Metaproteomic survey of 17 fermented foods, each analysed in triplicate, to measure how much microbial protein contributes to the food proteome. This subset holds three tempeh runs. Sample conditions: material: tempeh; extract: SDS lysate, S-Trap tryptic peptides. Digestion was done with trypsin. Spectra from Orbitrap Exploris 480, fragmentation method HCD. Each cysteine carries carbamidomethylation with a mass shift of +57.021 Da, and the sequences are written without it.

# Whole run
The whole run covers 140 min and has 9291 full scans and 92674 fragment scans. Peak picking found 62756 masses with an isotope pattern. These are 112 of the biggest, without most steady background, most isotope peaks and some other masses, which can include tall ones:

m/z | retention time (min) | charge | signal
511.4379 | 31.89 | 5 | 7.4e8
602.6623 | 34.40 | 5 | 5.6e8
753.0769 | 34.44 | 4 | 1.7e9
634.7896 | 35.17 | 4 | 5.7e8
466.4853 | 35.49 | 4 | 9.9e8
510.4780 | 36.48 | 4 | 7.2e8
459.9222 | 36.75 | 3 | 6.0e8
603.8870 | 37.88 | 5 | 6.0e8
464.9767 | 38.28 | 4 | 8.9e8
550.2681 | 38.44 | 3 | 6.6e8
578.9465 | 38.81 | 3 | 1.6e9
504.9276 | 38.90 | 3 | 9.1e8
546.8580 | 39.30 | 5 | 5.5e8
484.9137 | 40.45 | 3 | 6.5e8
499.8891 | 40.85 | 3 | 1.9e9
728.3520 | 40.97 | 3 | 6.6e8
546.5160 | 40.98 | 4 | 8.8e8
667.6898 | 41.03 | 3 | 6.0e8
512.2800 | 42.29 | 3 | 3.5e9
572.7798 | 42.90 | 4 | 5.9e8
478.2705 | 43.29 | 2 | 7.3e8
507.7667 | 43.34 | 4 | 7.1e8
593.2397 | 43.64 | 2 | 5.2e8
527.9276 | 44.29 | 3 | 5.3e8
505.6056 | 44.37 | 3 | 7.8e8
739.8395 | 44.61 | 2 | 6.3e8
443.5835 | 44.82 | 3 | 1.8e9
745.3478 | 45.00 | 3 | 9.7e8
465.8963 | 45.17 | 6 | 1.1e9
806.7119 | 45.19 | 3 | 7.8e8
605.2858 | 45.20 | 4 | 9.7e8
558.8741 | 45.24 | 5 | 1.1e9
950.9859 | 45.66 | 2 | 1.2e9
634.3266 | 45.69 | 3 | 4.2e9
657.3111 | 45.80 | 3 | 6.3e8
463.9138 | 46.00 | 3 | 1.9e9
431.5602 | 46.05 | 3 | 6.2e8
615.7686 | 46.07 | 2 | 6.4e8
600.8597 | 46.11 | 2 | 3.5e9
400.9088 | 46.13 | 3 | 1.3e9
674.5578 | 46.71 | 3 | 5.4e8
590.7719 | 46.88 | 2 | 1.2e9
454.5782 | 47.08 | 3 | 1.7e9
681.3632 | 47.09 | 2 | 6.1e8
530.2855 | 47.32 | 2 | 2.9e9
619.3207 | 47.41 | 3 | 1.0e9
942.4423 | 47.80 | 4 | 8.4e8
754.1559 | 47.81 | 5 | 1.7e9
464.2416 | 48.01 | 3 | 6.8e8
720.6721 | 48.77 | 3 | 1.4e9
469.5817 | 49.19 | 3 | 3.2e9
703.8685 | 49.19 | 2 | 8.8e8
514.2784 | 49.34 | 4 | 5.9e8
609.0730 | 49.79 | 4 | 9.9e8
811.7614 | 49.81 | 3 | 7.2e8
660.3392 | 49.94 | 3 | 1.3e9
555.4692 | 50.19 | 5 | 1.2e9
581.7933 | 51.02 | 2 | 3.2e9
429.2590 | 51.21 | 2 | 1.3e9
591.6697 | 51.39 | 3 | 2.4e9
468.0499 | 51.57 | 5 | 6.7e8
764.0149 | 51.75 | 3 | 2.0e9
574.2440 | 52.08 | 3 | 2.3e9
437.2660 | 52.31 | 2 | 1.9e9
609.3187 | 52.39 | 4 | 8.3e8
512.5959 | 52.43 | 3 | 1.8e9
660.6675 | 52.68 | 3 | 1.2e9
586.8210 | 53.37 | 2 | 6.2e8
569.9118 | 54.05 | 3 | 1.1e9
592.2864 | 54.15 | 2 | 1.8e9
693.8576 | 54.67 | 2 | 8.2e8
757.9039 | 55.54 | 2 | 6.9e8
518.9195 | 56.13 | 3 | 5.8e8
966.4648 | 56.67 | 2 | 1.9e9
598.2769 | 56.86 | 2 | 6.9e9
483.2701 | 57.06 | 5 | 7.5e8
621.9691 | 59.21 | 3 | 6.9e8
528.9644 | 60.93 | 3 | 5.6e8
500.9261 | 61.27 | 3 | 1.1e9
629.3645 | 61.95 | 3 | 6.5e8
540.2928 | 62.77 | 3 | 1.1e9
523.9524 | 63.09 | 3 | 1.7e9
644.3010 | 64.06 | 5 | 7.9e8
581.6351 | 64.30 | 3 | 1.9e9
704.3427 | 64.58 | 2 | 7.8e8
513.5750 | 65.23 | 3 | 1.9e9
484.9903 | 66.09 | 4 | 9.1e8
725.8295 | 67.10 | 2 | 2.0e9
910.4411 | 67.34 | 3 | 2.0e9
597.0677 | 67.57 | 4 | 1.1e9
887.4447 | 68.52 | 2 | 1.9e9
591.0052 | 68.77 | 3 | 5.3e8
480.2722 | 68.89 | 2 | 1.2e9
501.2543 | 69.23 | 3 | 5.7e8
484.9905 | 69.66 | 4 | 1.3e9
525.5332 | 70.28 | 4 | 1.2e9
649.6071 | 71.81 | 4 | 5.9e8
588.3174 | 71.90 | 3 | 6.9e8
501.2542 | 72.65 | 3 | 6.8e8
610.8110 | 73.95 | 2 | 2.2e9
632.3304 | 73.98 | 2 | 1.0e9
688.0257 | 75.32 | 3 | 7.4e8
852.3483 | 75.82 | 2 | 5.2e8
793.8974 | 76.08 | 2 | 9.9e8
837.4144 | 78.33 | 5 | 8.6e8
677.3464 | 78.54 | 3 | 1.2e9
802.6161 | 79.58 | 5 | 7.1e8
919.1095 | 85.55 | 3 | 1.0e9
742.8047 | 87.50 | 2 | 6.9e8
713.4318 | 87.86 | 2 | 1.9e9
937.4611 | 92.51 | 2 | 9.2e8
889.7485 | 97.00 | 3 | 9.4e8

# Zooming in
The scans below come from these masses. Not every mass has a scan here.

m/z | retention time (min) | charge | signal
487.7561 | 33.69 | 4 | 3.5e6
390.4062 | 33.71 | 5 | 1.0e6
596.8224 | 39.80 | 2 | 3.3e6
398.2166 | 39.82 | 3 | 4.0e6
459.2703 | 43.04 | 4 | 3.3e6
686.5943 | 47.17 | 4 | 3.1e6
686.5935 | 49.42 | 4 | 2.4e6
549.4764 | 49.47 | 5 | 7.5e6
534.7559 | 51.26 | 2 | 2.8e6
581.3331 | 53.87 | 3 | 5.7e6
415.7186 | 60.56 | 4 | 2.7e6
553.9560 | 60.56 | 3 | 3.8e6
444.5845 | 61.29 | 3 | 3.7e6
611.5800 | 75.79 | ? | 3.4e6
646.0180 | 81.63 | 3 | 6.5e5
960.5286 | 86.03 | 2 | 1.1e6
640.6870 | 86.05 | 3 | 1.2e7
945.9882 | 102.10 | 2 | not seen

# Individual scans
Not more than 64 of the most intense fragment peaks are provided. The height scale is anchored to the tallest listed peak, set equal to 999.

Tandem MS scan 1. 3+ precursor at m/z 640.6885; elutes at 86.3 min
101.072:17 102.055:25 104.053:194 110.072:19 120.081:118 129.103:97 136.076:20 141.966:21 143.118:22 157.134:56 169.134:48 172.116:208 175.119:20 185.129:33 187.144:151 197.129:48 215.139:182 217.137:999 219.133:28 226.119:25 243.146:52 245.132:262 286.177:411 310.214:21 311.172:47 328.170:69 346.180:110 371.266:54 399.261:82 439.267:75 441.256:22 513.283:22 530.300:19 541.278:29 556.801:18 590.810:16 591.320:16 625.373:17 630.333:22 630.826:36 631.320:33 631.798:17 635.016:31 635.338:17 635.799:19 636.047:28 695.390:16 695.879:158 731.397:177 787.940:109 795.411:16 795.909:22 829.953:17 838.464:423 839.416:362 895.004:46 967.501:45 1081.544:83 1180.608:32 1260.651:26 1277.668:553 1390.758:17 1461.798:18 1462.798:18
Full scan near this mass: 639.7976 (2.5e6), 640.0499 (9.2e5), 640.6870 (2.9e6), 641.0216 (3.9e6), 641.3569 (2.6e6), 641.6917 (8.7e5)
Peptide call: MITLAIPVNKPGRFESF - 0.99
Marked peaks:
- Imm-E, 102.06
- Imm-M, 104.05
- Imm-F, 120.08
- internal LA-CO, 157.13
- internal PV-CO, 169.13
- internal LA, 185.13
- internal IT-CO, 187.14
- internal PV, 197.13
- internal IT, 215.14
- a2, 217.14
- internal NK, 243.15
- b2, 245.13
- internal TLA, 286.18
- internal IPV, 310.21
- internal PVN, 311.17
- b3-H2O, 328.17
- b3, 346.18
- internal ITLA, 399.26
- internal PVNK, 439.27
- b4-H2O, 441.26
- b5, 530.30
- y9 2+, 541.28
- y10 2+, 590.81
- b6-H2O, 625.37
- y11-H2O 2+, 630.33
- y11-NH3 2+, 630.83
- precursor-NH3 3+, 635.02
- y12 2+, 695.88
- y13 2+, 731.40
- y14 2+, 787.94
- y15-NH3 2+, 829.95
- y15 2+, 838.46
- y16 2+, 895.00
- y8, 967.50
- y9, 1081.54
- y10, 1180.61
- y11-NH3, 1260.65
- y11, 1277.67
- y12, 1390.76
- y13, 1461.80
- y13 isotope, 1462.80

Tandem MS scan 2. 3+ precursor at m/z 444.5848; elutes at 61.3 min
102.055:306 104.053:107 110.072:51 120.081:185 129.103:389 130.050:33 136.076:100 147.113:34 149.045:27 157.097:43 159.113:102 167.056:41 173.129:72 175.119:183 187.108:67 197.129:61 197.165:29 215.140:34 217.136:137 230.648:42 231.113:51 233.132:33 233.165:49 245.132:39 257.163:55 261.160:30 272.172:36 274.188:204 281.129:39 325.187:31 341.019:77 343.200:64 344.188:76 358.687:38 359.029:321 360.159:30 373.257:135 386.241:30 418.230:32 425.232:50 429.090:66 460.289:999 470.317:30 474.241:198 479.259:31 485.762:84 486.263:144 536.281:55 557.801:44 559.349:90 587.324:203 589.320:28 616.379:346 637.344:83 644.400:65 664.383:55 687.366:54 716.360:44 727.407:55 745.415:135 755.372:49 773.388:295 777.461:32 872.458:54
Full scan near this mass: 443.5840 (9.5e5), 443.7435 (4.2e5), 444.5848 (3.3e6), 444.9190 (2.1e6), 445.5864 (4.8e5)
Peptide call: KVDMLEGVSVVR - 0.99
Marked peaks:
- Imm-E, 102.06
- Imm-M, 104.05
- internal GV-CO, 129.10
- internal GV, 157.10
- internal VS-CO, 159.11
- y1, 175.12
- internal VS, 187.11
- internal ML-CO, 217.14
- y4 2+, 230.65
- internal ML, 245.13
- y2-NH3, 257.16
- y2, 274.19
- b3-H2O, 325.19
- b3, 343.20
- b6 2+, 358.69
- internal DML, 360.16
- y3, 373.26
- y4, 460.29
- b4, 474.24
- b5, 587.32
- y6, 616.38
- b6, 716.36
- y7-H2O, 727.41
- y7, 745.42
- b7-H2O, 755.37
- b7, 773.39
- b8, 872.46

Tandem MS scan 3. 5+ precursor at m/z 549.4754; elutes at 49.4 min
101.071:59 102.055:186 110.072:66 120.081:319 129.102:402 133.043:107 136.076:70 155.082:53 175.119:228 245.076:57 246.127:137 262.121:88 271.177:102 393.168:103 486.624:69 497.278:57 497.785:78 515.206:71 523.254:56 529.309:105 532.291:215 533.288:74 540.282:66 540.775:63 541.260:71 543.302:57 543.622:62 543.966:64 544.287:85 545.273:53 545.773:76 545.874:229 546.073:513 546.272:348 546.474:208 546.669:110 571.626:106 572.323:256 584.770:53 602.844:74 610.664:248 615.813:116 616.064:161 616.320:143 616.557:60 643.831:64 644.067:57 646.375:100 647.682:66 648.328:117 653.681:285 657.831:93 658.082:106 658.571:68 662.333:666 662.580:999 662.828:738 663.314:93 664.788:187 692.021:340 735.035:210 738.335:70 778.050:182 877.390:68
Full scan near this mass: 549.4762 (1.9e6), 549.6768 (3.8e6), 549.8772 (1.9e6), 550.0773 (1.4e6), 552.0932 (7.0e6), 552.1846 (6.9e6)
Peptide call: PGEKEEDEDEQPRPIPFPRPQPR - 0.99
Marked peaks:
- Imm-Q, 101.07
- Imm-E, 102.06
- Imm-F, 120.08
- b2, 155.08
- y1, 175.12
- b7 2+, 393.17
- y12 3+, 486.62
- y4, 497.28
- y8 2+, 497.79
- b9 2+, 515.21
- b5-H2O, 523.25
- y13 3+, 529.31
- b5, 541.26
- precursor-H2O 5+, 545.87
- precursor-NH3 5+, 546.07
- precursor-NH3 5+ isotope, 546.27
- precursor-NH3 5+ 2nd isotope, 546.47
- precursor-NH3 5+ 3rd isotope, 546.67
- y14 3+, 572.32
- y10 2+, 602.84
- y15 3+, 610.66
- y16 3+, 653.68
- y17 3+, 692.02
- y18 3+, 735.04
- y19 3+, 778.05

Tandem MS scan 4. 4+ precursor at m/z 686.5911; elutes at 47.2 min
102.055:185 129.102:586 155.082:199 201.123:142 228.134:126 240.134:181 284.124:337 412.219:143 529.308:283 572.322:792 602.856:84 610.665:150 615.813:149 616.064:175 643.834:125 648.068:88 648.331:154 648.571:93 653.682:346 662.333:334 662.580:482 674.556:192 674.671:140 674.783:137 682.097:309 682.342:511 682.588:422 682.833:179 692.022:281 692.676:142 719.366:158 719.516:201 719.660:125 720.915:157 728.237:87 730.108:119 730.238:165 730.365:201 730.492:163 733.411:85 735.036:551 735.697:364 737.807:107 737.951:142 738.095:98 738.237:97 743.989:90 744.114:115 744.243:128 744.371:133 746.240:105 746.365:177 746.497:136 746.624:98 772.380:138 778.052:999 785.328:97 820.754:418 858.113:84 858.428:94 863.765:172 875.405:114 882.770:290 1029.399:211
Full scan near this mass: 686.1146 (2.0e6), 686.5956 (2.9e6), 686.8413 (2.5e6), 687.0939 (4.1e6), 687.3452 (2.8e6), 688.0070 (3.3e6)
Same neutral mass as scan 3, at another charge, but 2 min earlier. The peaks in common include scan 3's y10 2+, y13 3+, y14 3+, y15 3+, y16 3+, y17 3+, y18 3+ and y19 3+.
Peptide call: PGEKEEDEDEQPRPIPFPRPQPR - 0.99
Marked peaks:
- Imm-E, 102.06
- b2, 155.08
- b3, 284.12
- b4, 412.22
- y13 3+, 529.31
- y14 3+, 572.32
- y10 2+, 602.86
- y15 3+, 610.67
- y20 4+, 615.81
- y20 4+ isotope, 616.06
- y16 3+, 653.68
- y22 4+, 662.33
- y22 4+ isotope, 662.58
- precursor-H2O 4+, 682.10
- precursor-NH3 4+, 682.34
- precursor-NH3 4+ isotope, 682.59
- precursor-NH3 4+ 2nd isotope, 682.83
- y17 3+, 692.02
- y12-NH3 2+, 720.92
- y6-NH3, 733.41
- y18 3+, 735.04
- y19 3+, 778.05
- b7, 785.33
- y20 3+, 820.75
- y21 3+, 863.77
- b15 2+, 875.41
- y22 3+, 882.77
- b9, 1029.40

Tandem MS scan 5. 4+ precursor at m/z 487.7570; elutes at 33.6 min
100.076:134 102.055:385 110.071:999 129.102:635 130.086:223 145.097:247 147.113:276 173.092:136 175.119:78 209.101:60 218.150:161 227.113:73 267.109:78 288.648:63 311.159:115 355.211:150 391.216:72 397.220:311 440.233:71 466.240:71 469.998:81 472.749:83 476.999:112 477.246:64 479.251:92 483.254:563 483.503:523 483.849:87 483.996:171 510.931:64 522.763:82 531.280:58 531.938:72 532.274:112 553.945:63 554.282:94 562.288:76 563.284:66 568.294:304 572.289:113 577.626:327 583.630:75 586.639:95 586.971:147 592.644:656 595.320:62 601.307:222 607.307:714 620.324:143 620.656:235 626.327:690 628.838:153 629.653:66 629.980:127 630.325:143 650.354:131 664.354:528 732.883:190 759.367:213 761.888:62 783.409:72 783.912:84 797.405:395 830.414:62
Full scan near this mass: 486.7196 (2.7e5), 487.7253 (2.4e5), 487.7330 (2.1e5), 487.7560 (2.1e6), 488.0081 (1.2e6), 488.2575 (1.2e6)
Peptide call: ATARTEEERVIAHEHAK - 0.99
Marked peaks:
- Imm-E, 102.06
- Imm-H, 110.07
- y1-H2O, 129.10
- y1-NH3, 130.09
- a2, 145.10
- y1, 147.11
- b2, 173.09
- y2, 218.15
- internal HE, 267.11
- y5 2+, 311.16
- y3, 355.21
- y10 3+, 397.22
- y11 3+, 440.23
- y4-H2O, 466.24
- y16 4+, 470.00
- y12 3+, 483.25
- precursor-NH3 4+, 483.50
- b9 2+, 522.76
- b14 3+, 531.94
- b14 3+ isotope, 532.27
- b10-H2O 2+, 563.28
- b10 2+, 572.29
- b15 3+, 577.63
- y15 3+, 592.64
- y10 2+, 595.32
- b16 3+, 601.31
- b11-NH3 2+, 620.32
- y16 3+, 626.33
- b11 2+, 628.84
- b6, 630.33
- b12 2+, 664.35
- b13 2+, 732.88
- b7, 759.37
- b14 2+, 797.41

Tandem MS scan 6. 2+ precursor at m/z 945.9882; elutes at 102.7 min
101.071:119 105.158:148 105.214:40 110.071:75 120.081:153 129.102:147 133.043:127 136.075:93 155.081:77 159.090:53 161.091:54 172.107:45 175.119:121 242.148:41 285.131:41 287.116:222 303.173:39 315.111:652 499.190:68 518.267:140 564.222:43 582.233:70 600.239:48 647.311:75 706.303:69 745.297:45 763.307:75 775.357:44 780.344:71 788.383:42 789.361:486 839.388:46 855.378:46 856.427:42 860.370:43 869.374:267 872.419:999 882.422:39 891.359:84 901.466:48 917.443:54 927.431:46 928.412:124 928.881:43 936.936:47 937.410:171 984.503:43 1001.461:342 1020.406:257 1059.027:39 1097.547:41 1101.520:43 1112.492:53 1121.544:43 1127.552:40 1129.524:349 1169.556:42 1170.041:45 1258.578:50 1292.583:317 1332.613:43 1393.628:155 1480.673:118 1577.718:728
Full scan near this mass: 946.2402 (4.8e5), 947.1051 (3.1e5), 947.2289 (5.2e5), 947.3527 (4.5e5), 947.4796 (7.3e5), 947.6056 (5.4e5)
Peptide call: no confident match

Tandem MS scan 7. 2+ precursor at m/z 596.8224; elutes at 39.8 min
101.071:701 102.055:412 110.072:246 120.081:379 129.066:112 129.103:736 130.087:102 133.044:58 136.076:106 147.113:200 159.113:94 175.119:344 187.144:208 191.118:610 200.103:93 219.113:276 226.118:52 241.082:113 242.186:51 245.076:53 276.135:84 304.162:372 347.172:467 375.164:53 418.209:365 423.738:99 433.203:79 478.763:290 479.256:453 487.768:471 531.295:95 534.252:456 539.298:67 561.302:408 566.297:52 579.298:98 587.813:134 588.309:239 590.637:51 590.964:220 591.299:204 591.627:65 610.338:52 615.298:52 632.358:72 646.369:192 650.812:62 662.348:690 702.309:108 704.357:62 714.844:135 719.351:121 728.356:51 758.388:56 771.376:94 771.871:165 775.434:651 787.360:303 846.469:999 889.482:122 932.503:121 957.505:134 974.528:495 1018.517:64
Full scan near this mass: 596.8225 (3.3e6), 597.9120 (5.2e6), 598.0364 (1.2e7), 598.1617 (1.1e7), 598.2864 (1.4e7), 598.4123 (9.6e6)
Peptide call: AFQALKTEER - 0.99
Marked peaks:
- Imm-Q, 101.07
- Imm-E, 102.06
- Imm-F, 120.08
- y1, 175.12
- a2, 191.12
- internal QA, 200.10
- b2, 219.11
- internal LK, 242.19
- internal FQ, 276.14
- y2, 304.16
- b3, 347.17
- b4, 418.21
- y7 2+, 423.74
- y3, 433.20
- y8-H2O 2+, 478.76
- y8-NH3 2+, 479.26
- y8 2+, 487.77
- b5, 531.30
- y4, 534.25
- y9 2+, 561.30
- precursor-H2O 2+, 587.81
- precursor-NH3 2+, 588.31
- y5, 662.35
- y6, 775.43
- y7, 846.47
- b8, 889.48
- y8-NH3, 957.51
- y8, 974.53
- b9, 1018.52

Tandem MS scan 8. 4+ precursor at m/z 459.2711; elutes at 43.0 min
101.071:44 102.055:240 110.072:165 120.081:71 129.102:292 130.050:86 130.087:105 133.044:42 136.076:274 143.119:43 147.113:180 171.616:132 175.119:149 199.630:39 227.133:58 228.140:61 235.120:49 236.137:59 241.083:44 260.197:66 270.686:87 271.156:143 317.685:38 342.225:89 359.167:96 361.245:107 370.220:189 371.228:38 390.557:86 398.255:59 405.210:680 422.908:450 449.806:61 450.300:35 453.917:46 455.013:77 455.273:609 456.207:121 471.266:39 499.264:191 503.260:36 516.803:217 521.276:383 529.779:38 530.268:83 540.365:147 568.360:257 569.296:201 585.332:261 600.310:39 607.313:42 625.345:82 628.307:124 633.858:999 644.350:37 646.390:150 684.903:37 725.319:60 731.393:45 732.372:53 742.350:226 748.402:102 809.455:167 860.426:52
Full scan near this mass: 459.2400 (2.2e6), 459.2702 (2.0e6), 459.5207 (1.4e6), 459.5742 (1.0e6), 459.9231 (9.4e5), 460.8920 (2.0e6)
Peptide call: RIQGIPHLRPAEYKR - 0.99
Marked peaks:
- Imm-Q, 101.07
- Imm-E, 102.06
- Imm-H, 110.07
- Imm-Y, 136.08
- y1, 175.12
- b3 2+, 199.63
- b4 2+, 228.14
- internal PH, 235.12
- y9 3+, 390.56
- b3, 398.26
- y10 3+, 422.91
- precursor-NH3 4+, 455.01
- b4, 455.27
- y8 2+, 516.80
- a5, 540.37
- b5, 568.36
- y9 2+, 585.33
- y10-NH3 2+, 625.35
- y10 2+, 633.86
- b12 2+, 684.90
Another precursor seems to contribute: SRDPIYSNKLGK [z=3] - y1 147.11, b3 359.17, y6 646.39, b6 732.37, y7 809.46

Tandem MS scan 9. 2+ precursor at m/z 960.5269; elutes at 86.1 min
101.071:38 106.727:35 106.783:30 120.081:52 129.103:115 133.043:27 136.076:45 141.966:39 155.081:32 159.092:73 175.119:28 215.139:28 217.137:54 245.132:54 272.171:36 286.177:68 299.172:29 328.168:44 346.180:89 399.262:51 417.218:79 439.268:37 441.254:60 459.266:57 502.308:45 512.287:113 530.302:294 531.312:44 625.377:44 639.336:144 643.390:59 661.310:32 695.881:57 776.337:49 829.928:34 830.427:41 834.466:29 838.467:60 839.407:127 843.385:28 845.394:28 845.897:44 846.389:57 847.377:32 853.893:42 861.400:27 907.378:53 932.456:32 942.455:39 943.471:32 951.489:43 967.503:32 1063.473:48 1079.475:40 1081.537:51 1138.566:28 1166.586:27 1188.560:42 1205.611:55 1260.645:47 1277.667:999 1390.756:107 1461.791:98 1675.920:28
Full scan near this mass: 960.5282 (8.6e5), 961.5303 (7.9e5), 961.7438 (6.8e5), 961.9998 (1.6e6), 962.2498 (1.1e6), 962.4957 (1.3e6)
Same neutral mass as scan 1, at another charge and at about the same time. The peaks in common include scan 1's b5, y8, y9, y11, y12, y12 2+, y13 and y15 2+.
Peptide call: MITLAIPVNKPGRFESF - 0.99
Marked peaks:
- Imm-F, 120.08
- internal PG, 155.08
- internal IT, 215.14
- a2, 217.14
- b2, 245.13
- internal TLA, 286.18
- b3-H2O, 328.17
- b3, 346.18
- internal ITLA, 399.26
- internal PVNK, 439.27
- b4-H2O, 441.25
- b4, 459.27
- a5, 502.31
- b5-H2O, 512.29
- b5, 530.30
- b6-H2O, 625.38
- y11 2+, 639.34
- b6, 643.39
- y12 2+, 695.88
- b15 2+, 834.47
- y15 2+, 838.47
- y7, 839.41
- y8, 967.50
- y9, 1081.54
- y11-NH3, 1260.65
- y11, 1277.67
- y12, 1390.76
- y13, 1461.79
- y15, 1675.92

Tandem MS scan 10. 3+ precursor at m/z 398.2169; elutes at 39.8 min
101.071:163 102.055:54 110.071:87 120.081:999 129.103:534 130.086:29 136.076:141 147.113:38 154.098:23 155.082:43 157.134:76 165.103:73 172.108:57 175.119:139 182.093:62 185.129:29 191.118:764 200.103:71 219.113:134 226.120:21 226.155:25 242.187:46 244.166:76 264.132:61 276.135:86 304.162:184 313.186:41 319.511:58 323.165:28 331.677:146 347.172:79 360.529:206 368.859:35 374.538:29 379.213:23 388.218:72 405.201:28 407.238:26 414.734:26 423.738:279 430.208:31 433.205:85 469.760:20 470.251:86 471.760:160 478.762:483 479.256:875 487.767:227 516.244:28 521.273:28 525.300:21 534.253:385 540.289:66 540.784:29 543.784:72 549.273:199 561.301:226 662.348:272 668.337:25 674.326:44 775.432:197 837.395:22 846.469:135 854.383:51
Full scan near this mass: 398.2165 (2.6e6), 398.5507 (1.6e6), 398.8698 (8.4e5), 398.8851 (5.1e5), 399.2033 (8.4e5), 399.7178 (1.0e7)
The same neutral mass as scan 7, in a different charge state and at about the same time. Shared peaks include scan 7's y3, y4, y5, y6, y7, y7 2+, y8 2+ and y9 2+.
Peptide call: AFQALKTEER - 0.99
Marked peaks:
- Imm-Q, 101.07
- Imm-E, 102.06
- Imm-F, 120.08
- internal AL-CO, 157.13
- internal QA-CO, 172.11
- y1, 175.12
- internal AL, 185.13
- a2, 191.12
- internal QA, 200.10
- b2, 219.11
- internal LK, 242.19
- internal FQ, 276.14
- y2, 304.16
- internal QAL, 313.19
- y5-NH3 2+, 323.17
- y5 2+, 331.68
- b3, 347.17
- y9 3+, 374.54
- y6-H2O 2+, 379.21
- y6 2+, 388.22
- y7-H2O 2+, 414.73
- y7 2+, 423.74
- y3, 433.21
- y8-H2O 2+, 478.76
- y8-NH3 2+, 479.26
- y8 2+, 487.77
- y4-H2O, 516.24
- y4, 534.25
- y9 2+, 561.30
- y5, 662.35
- y6, 775.43
- y7, 846.47

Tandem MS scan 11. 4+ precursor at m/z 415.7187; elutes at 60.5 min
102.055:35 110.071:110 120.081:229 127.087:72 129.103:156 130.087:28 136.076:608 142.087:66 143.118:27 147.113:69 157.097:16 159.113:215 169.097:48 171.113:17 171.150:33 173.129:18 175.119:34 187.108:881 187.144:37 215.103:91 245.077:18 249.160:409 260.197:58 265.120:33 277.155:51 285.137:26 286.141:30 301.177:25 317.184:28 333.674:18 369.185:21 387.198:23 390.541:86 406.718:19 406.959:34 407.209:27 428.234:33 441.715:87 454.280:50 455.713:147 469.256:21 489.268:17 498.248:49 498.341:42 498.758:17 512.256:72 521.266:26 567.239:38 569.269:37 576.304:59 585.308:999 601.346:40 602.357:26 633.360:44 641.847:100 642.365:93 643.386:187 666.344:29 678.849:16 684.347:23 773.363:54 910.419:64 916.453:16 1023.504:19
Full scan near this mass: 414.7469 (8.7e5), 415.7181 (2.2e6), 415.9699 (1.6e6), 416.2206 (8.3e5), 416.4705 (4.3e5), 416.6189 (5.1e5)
Peptide call: DVYLPRDEAFGHLK - 0.99
Marked peaks:
- Imm-E, 102.06
- Imm-H, 110.07
- Imm-F, 120.08
- y1-H2O, 129.10
- y1-NH3, 130.09
- Imm-Y, 136.08
- y1, 147.11
- a2, 187.11
- b2, 215.10
- internal DE, 245.08
- internal YL-CO, 249.16
- y2, 260.20
- internal YL, 277.16
- y5 2+, 301.18
- y10 3+, 390.54
- y11 3+, 428.23
- y4, 454.28
- internal PRDEA, 569.27
- y10-H2O 2+, 576.30
- y10 2+, 585.31
- y5, 601.35
- y11 2+, 641.85
- y8, 916.45

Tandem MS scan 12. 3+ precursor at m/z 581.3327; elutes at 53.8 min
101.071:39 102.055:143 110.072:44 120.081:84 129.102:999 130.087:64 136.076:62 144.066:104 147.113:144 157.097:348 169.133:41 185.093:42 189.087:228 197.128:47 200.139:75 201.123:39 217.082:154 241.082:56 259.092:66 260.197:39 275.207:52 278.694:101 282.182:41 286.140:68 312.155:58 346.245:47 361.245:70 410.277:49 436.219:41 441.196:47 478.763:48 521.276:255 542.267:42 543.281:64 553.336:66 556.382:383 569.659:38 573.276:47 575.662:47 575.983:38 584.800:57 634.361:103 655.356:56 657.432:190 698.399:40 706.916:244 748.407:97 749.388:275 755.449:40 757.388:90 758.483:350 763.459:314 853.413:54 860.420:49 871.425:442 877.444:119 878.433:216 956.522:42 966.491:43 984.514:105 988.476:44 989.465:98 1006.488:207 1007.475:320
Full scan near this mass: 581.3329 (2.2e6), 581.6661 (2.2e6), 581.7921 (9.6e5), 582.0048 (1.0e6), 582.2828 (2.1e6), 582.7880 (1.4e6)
Peptide call: LVGEN(+0.98)KGVADTQIRLK - 0.25
Marked peaks:
- Imm-Q, 101.07
- Imm-E, 102.06
- y1-H2O, 129.10
- y1-NH3, 130.09
- y1, 147.11
- y3-NH3 2+, 200.14
- y2, 260.20
- b11 2+, 543.28
- precursor-NH3 3+, 575.66
- y5, 657.43
- y6, 758.48
- b10-H2O, 966.49
- b10, 984.51

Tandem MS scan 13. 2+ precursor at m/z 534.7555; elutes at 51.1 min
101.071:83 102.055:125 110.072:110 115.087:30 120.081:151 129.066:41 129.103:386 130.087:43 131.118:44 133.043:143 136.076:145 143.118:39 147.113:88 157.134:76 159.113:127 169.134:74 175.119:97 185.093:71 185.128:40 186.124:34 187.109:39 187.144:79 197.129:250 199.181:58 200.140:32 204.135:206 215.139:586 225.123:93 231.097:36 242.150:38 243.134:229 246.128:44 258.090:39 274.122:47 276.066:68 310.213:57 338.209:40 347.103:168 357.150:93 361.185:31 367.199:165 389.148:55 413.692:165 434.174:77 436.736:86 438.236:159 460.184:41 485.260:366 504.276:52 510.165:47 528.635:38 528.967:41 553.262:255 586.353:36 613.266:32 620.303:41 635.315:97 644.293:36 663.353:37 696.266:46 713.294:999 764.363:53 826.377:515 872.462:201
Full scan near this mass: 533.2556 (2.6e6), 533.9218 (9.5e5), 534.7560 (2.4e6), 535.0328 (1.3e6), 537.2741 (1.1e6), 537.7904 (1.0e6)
Peptide call: ELICDAYGK - 0.99
Marked peaks:
- a1, 102.06
- y1-H2O, 129.10
- y1-NH3, 130.09
- Imm-C(cam), 133.04
- Imm-Y, 136.08
- y1, 147.11
- y2-H2O, 186.12
- y2-NH3, 187.11
- y2, 204.14
- a2, 215.14
- b2-H2O, 225.12
- b2, 243.13
- internal IC-CO, 246.13
- internal IC, 274.12
- internal CD, 276.07
- b3-H2O, 338.21
- internal CDA, 347.10
- y6 2+, 357.15
- y3, 367.20
- internal ICD, 389.15
- y7 2+, 413.69
- y4, 438.24
- internal ICDA, 460.18
- internal CDAY, 510.17
- y5, 553.26
- b5-H2O, 613.27
- y6-NH3, 696.27
- y6, 713.29
- y7, 826.38

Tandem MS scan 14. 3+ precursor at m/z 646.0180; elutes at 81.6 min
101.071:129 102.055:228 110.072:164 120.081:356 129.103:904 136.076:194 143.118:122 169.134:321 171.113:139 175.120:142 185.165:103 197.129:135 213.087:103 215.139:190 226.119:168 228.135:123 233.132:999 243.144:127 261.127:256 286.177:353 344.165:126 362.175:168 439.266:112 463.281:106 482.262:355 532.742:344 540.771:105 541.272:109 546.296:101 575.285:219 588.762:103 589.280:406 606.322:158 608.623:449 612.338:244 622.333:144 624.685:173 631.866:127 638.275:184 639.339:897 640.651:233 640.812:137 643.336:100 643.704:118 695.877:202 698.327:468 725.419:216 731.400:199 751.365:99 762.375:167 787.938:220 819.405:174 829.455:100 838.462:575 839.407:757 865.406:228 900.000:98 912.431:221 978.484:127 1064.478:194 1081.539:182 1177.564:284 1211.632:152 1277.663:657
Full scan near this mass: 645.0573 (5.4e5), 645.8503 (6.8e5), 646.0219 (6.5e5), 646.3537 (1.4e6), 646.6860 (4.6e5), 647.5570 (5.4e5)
Compared with scan 1, the neutral mass is about 15.99 Da heavier. Shared peaks include that scan's y9, y9 2+, y11, y12 2+, y13 2+, y14 2+ and y15 2+. Shifted by that mass: scan 1's b2 to 261.13, b3 to 362.18, b5 to 546.30.
Peptide call: M(+15.99)ITLAIPVNKPGRFESF - 0.90
Marked peaks:
- Imm-E, 102.06
- Imm-F, 120.08
- b2-CH4SO, 197.13
- a2, 233.13
- b2, 261.13
- internal TLA, 286.18
- b3-H2O, 344.17
- b3, 362.18
- internal PVNK, 439.27
- y9 2+, 541.27
- b5, 546.30
- precursor-CH4SO 3+, 624.69
- y11 2+, 639.34
- y12 2+, 695.88
- y13 2+, 731.40
- y14 2+, 787.94
- y15-H2O 2+, 829.46
- y15 2+, 838.46
- y7, 839.41
- y9, 1081.54
- y11, 1277.66

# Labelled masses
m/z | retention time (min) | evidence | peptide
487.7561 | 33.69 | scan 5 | ATARTEEERVIAHEHAK
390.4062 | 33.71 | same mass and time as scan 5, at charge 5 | ATARTEEERVIAHEHAK
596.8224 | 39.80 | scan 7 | AFQALKTEER
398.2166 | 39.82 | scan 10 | AFQALKTEER
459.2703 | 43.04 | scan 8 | RIQGIPHLRPAEYKR
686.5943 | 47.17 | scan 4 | PGEKEEDEDEQPRPIPFPRPQPR
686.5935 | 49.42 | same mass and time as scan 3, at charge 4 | PGEKEEDEDEQPRPIPFPRPQPR
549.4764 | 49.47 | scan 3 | PGEKEEDEDEQPRPIPFPRPQPR
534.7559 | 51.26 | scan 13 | ELICDAYGK
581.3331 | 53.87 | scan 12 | LVGEN(+0.98)KGVADTQIRLK (only a guess)
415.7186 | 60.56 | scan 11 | DVYLPRDEAFGHLK
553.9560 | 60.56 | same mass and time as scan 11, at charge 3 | DVYLPRDEAFGHLK
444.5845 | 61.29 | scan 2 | KVDMLEGVSVVR
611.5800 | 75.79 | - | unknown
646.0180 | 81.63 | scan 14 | M(+15.99)ITLAIPVNKPGRFESF
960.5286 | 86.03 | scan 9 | MITLAIPVNKPGRFESF
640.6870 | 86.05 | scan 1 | MITLAIPVNKPGRFESF
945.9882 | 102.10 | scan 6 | unknown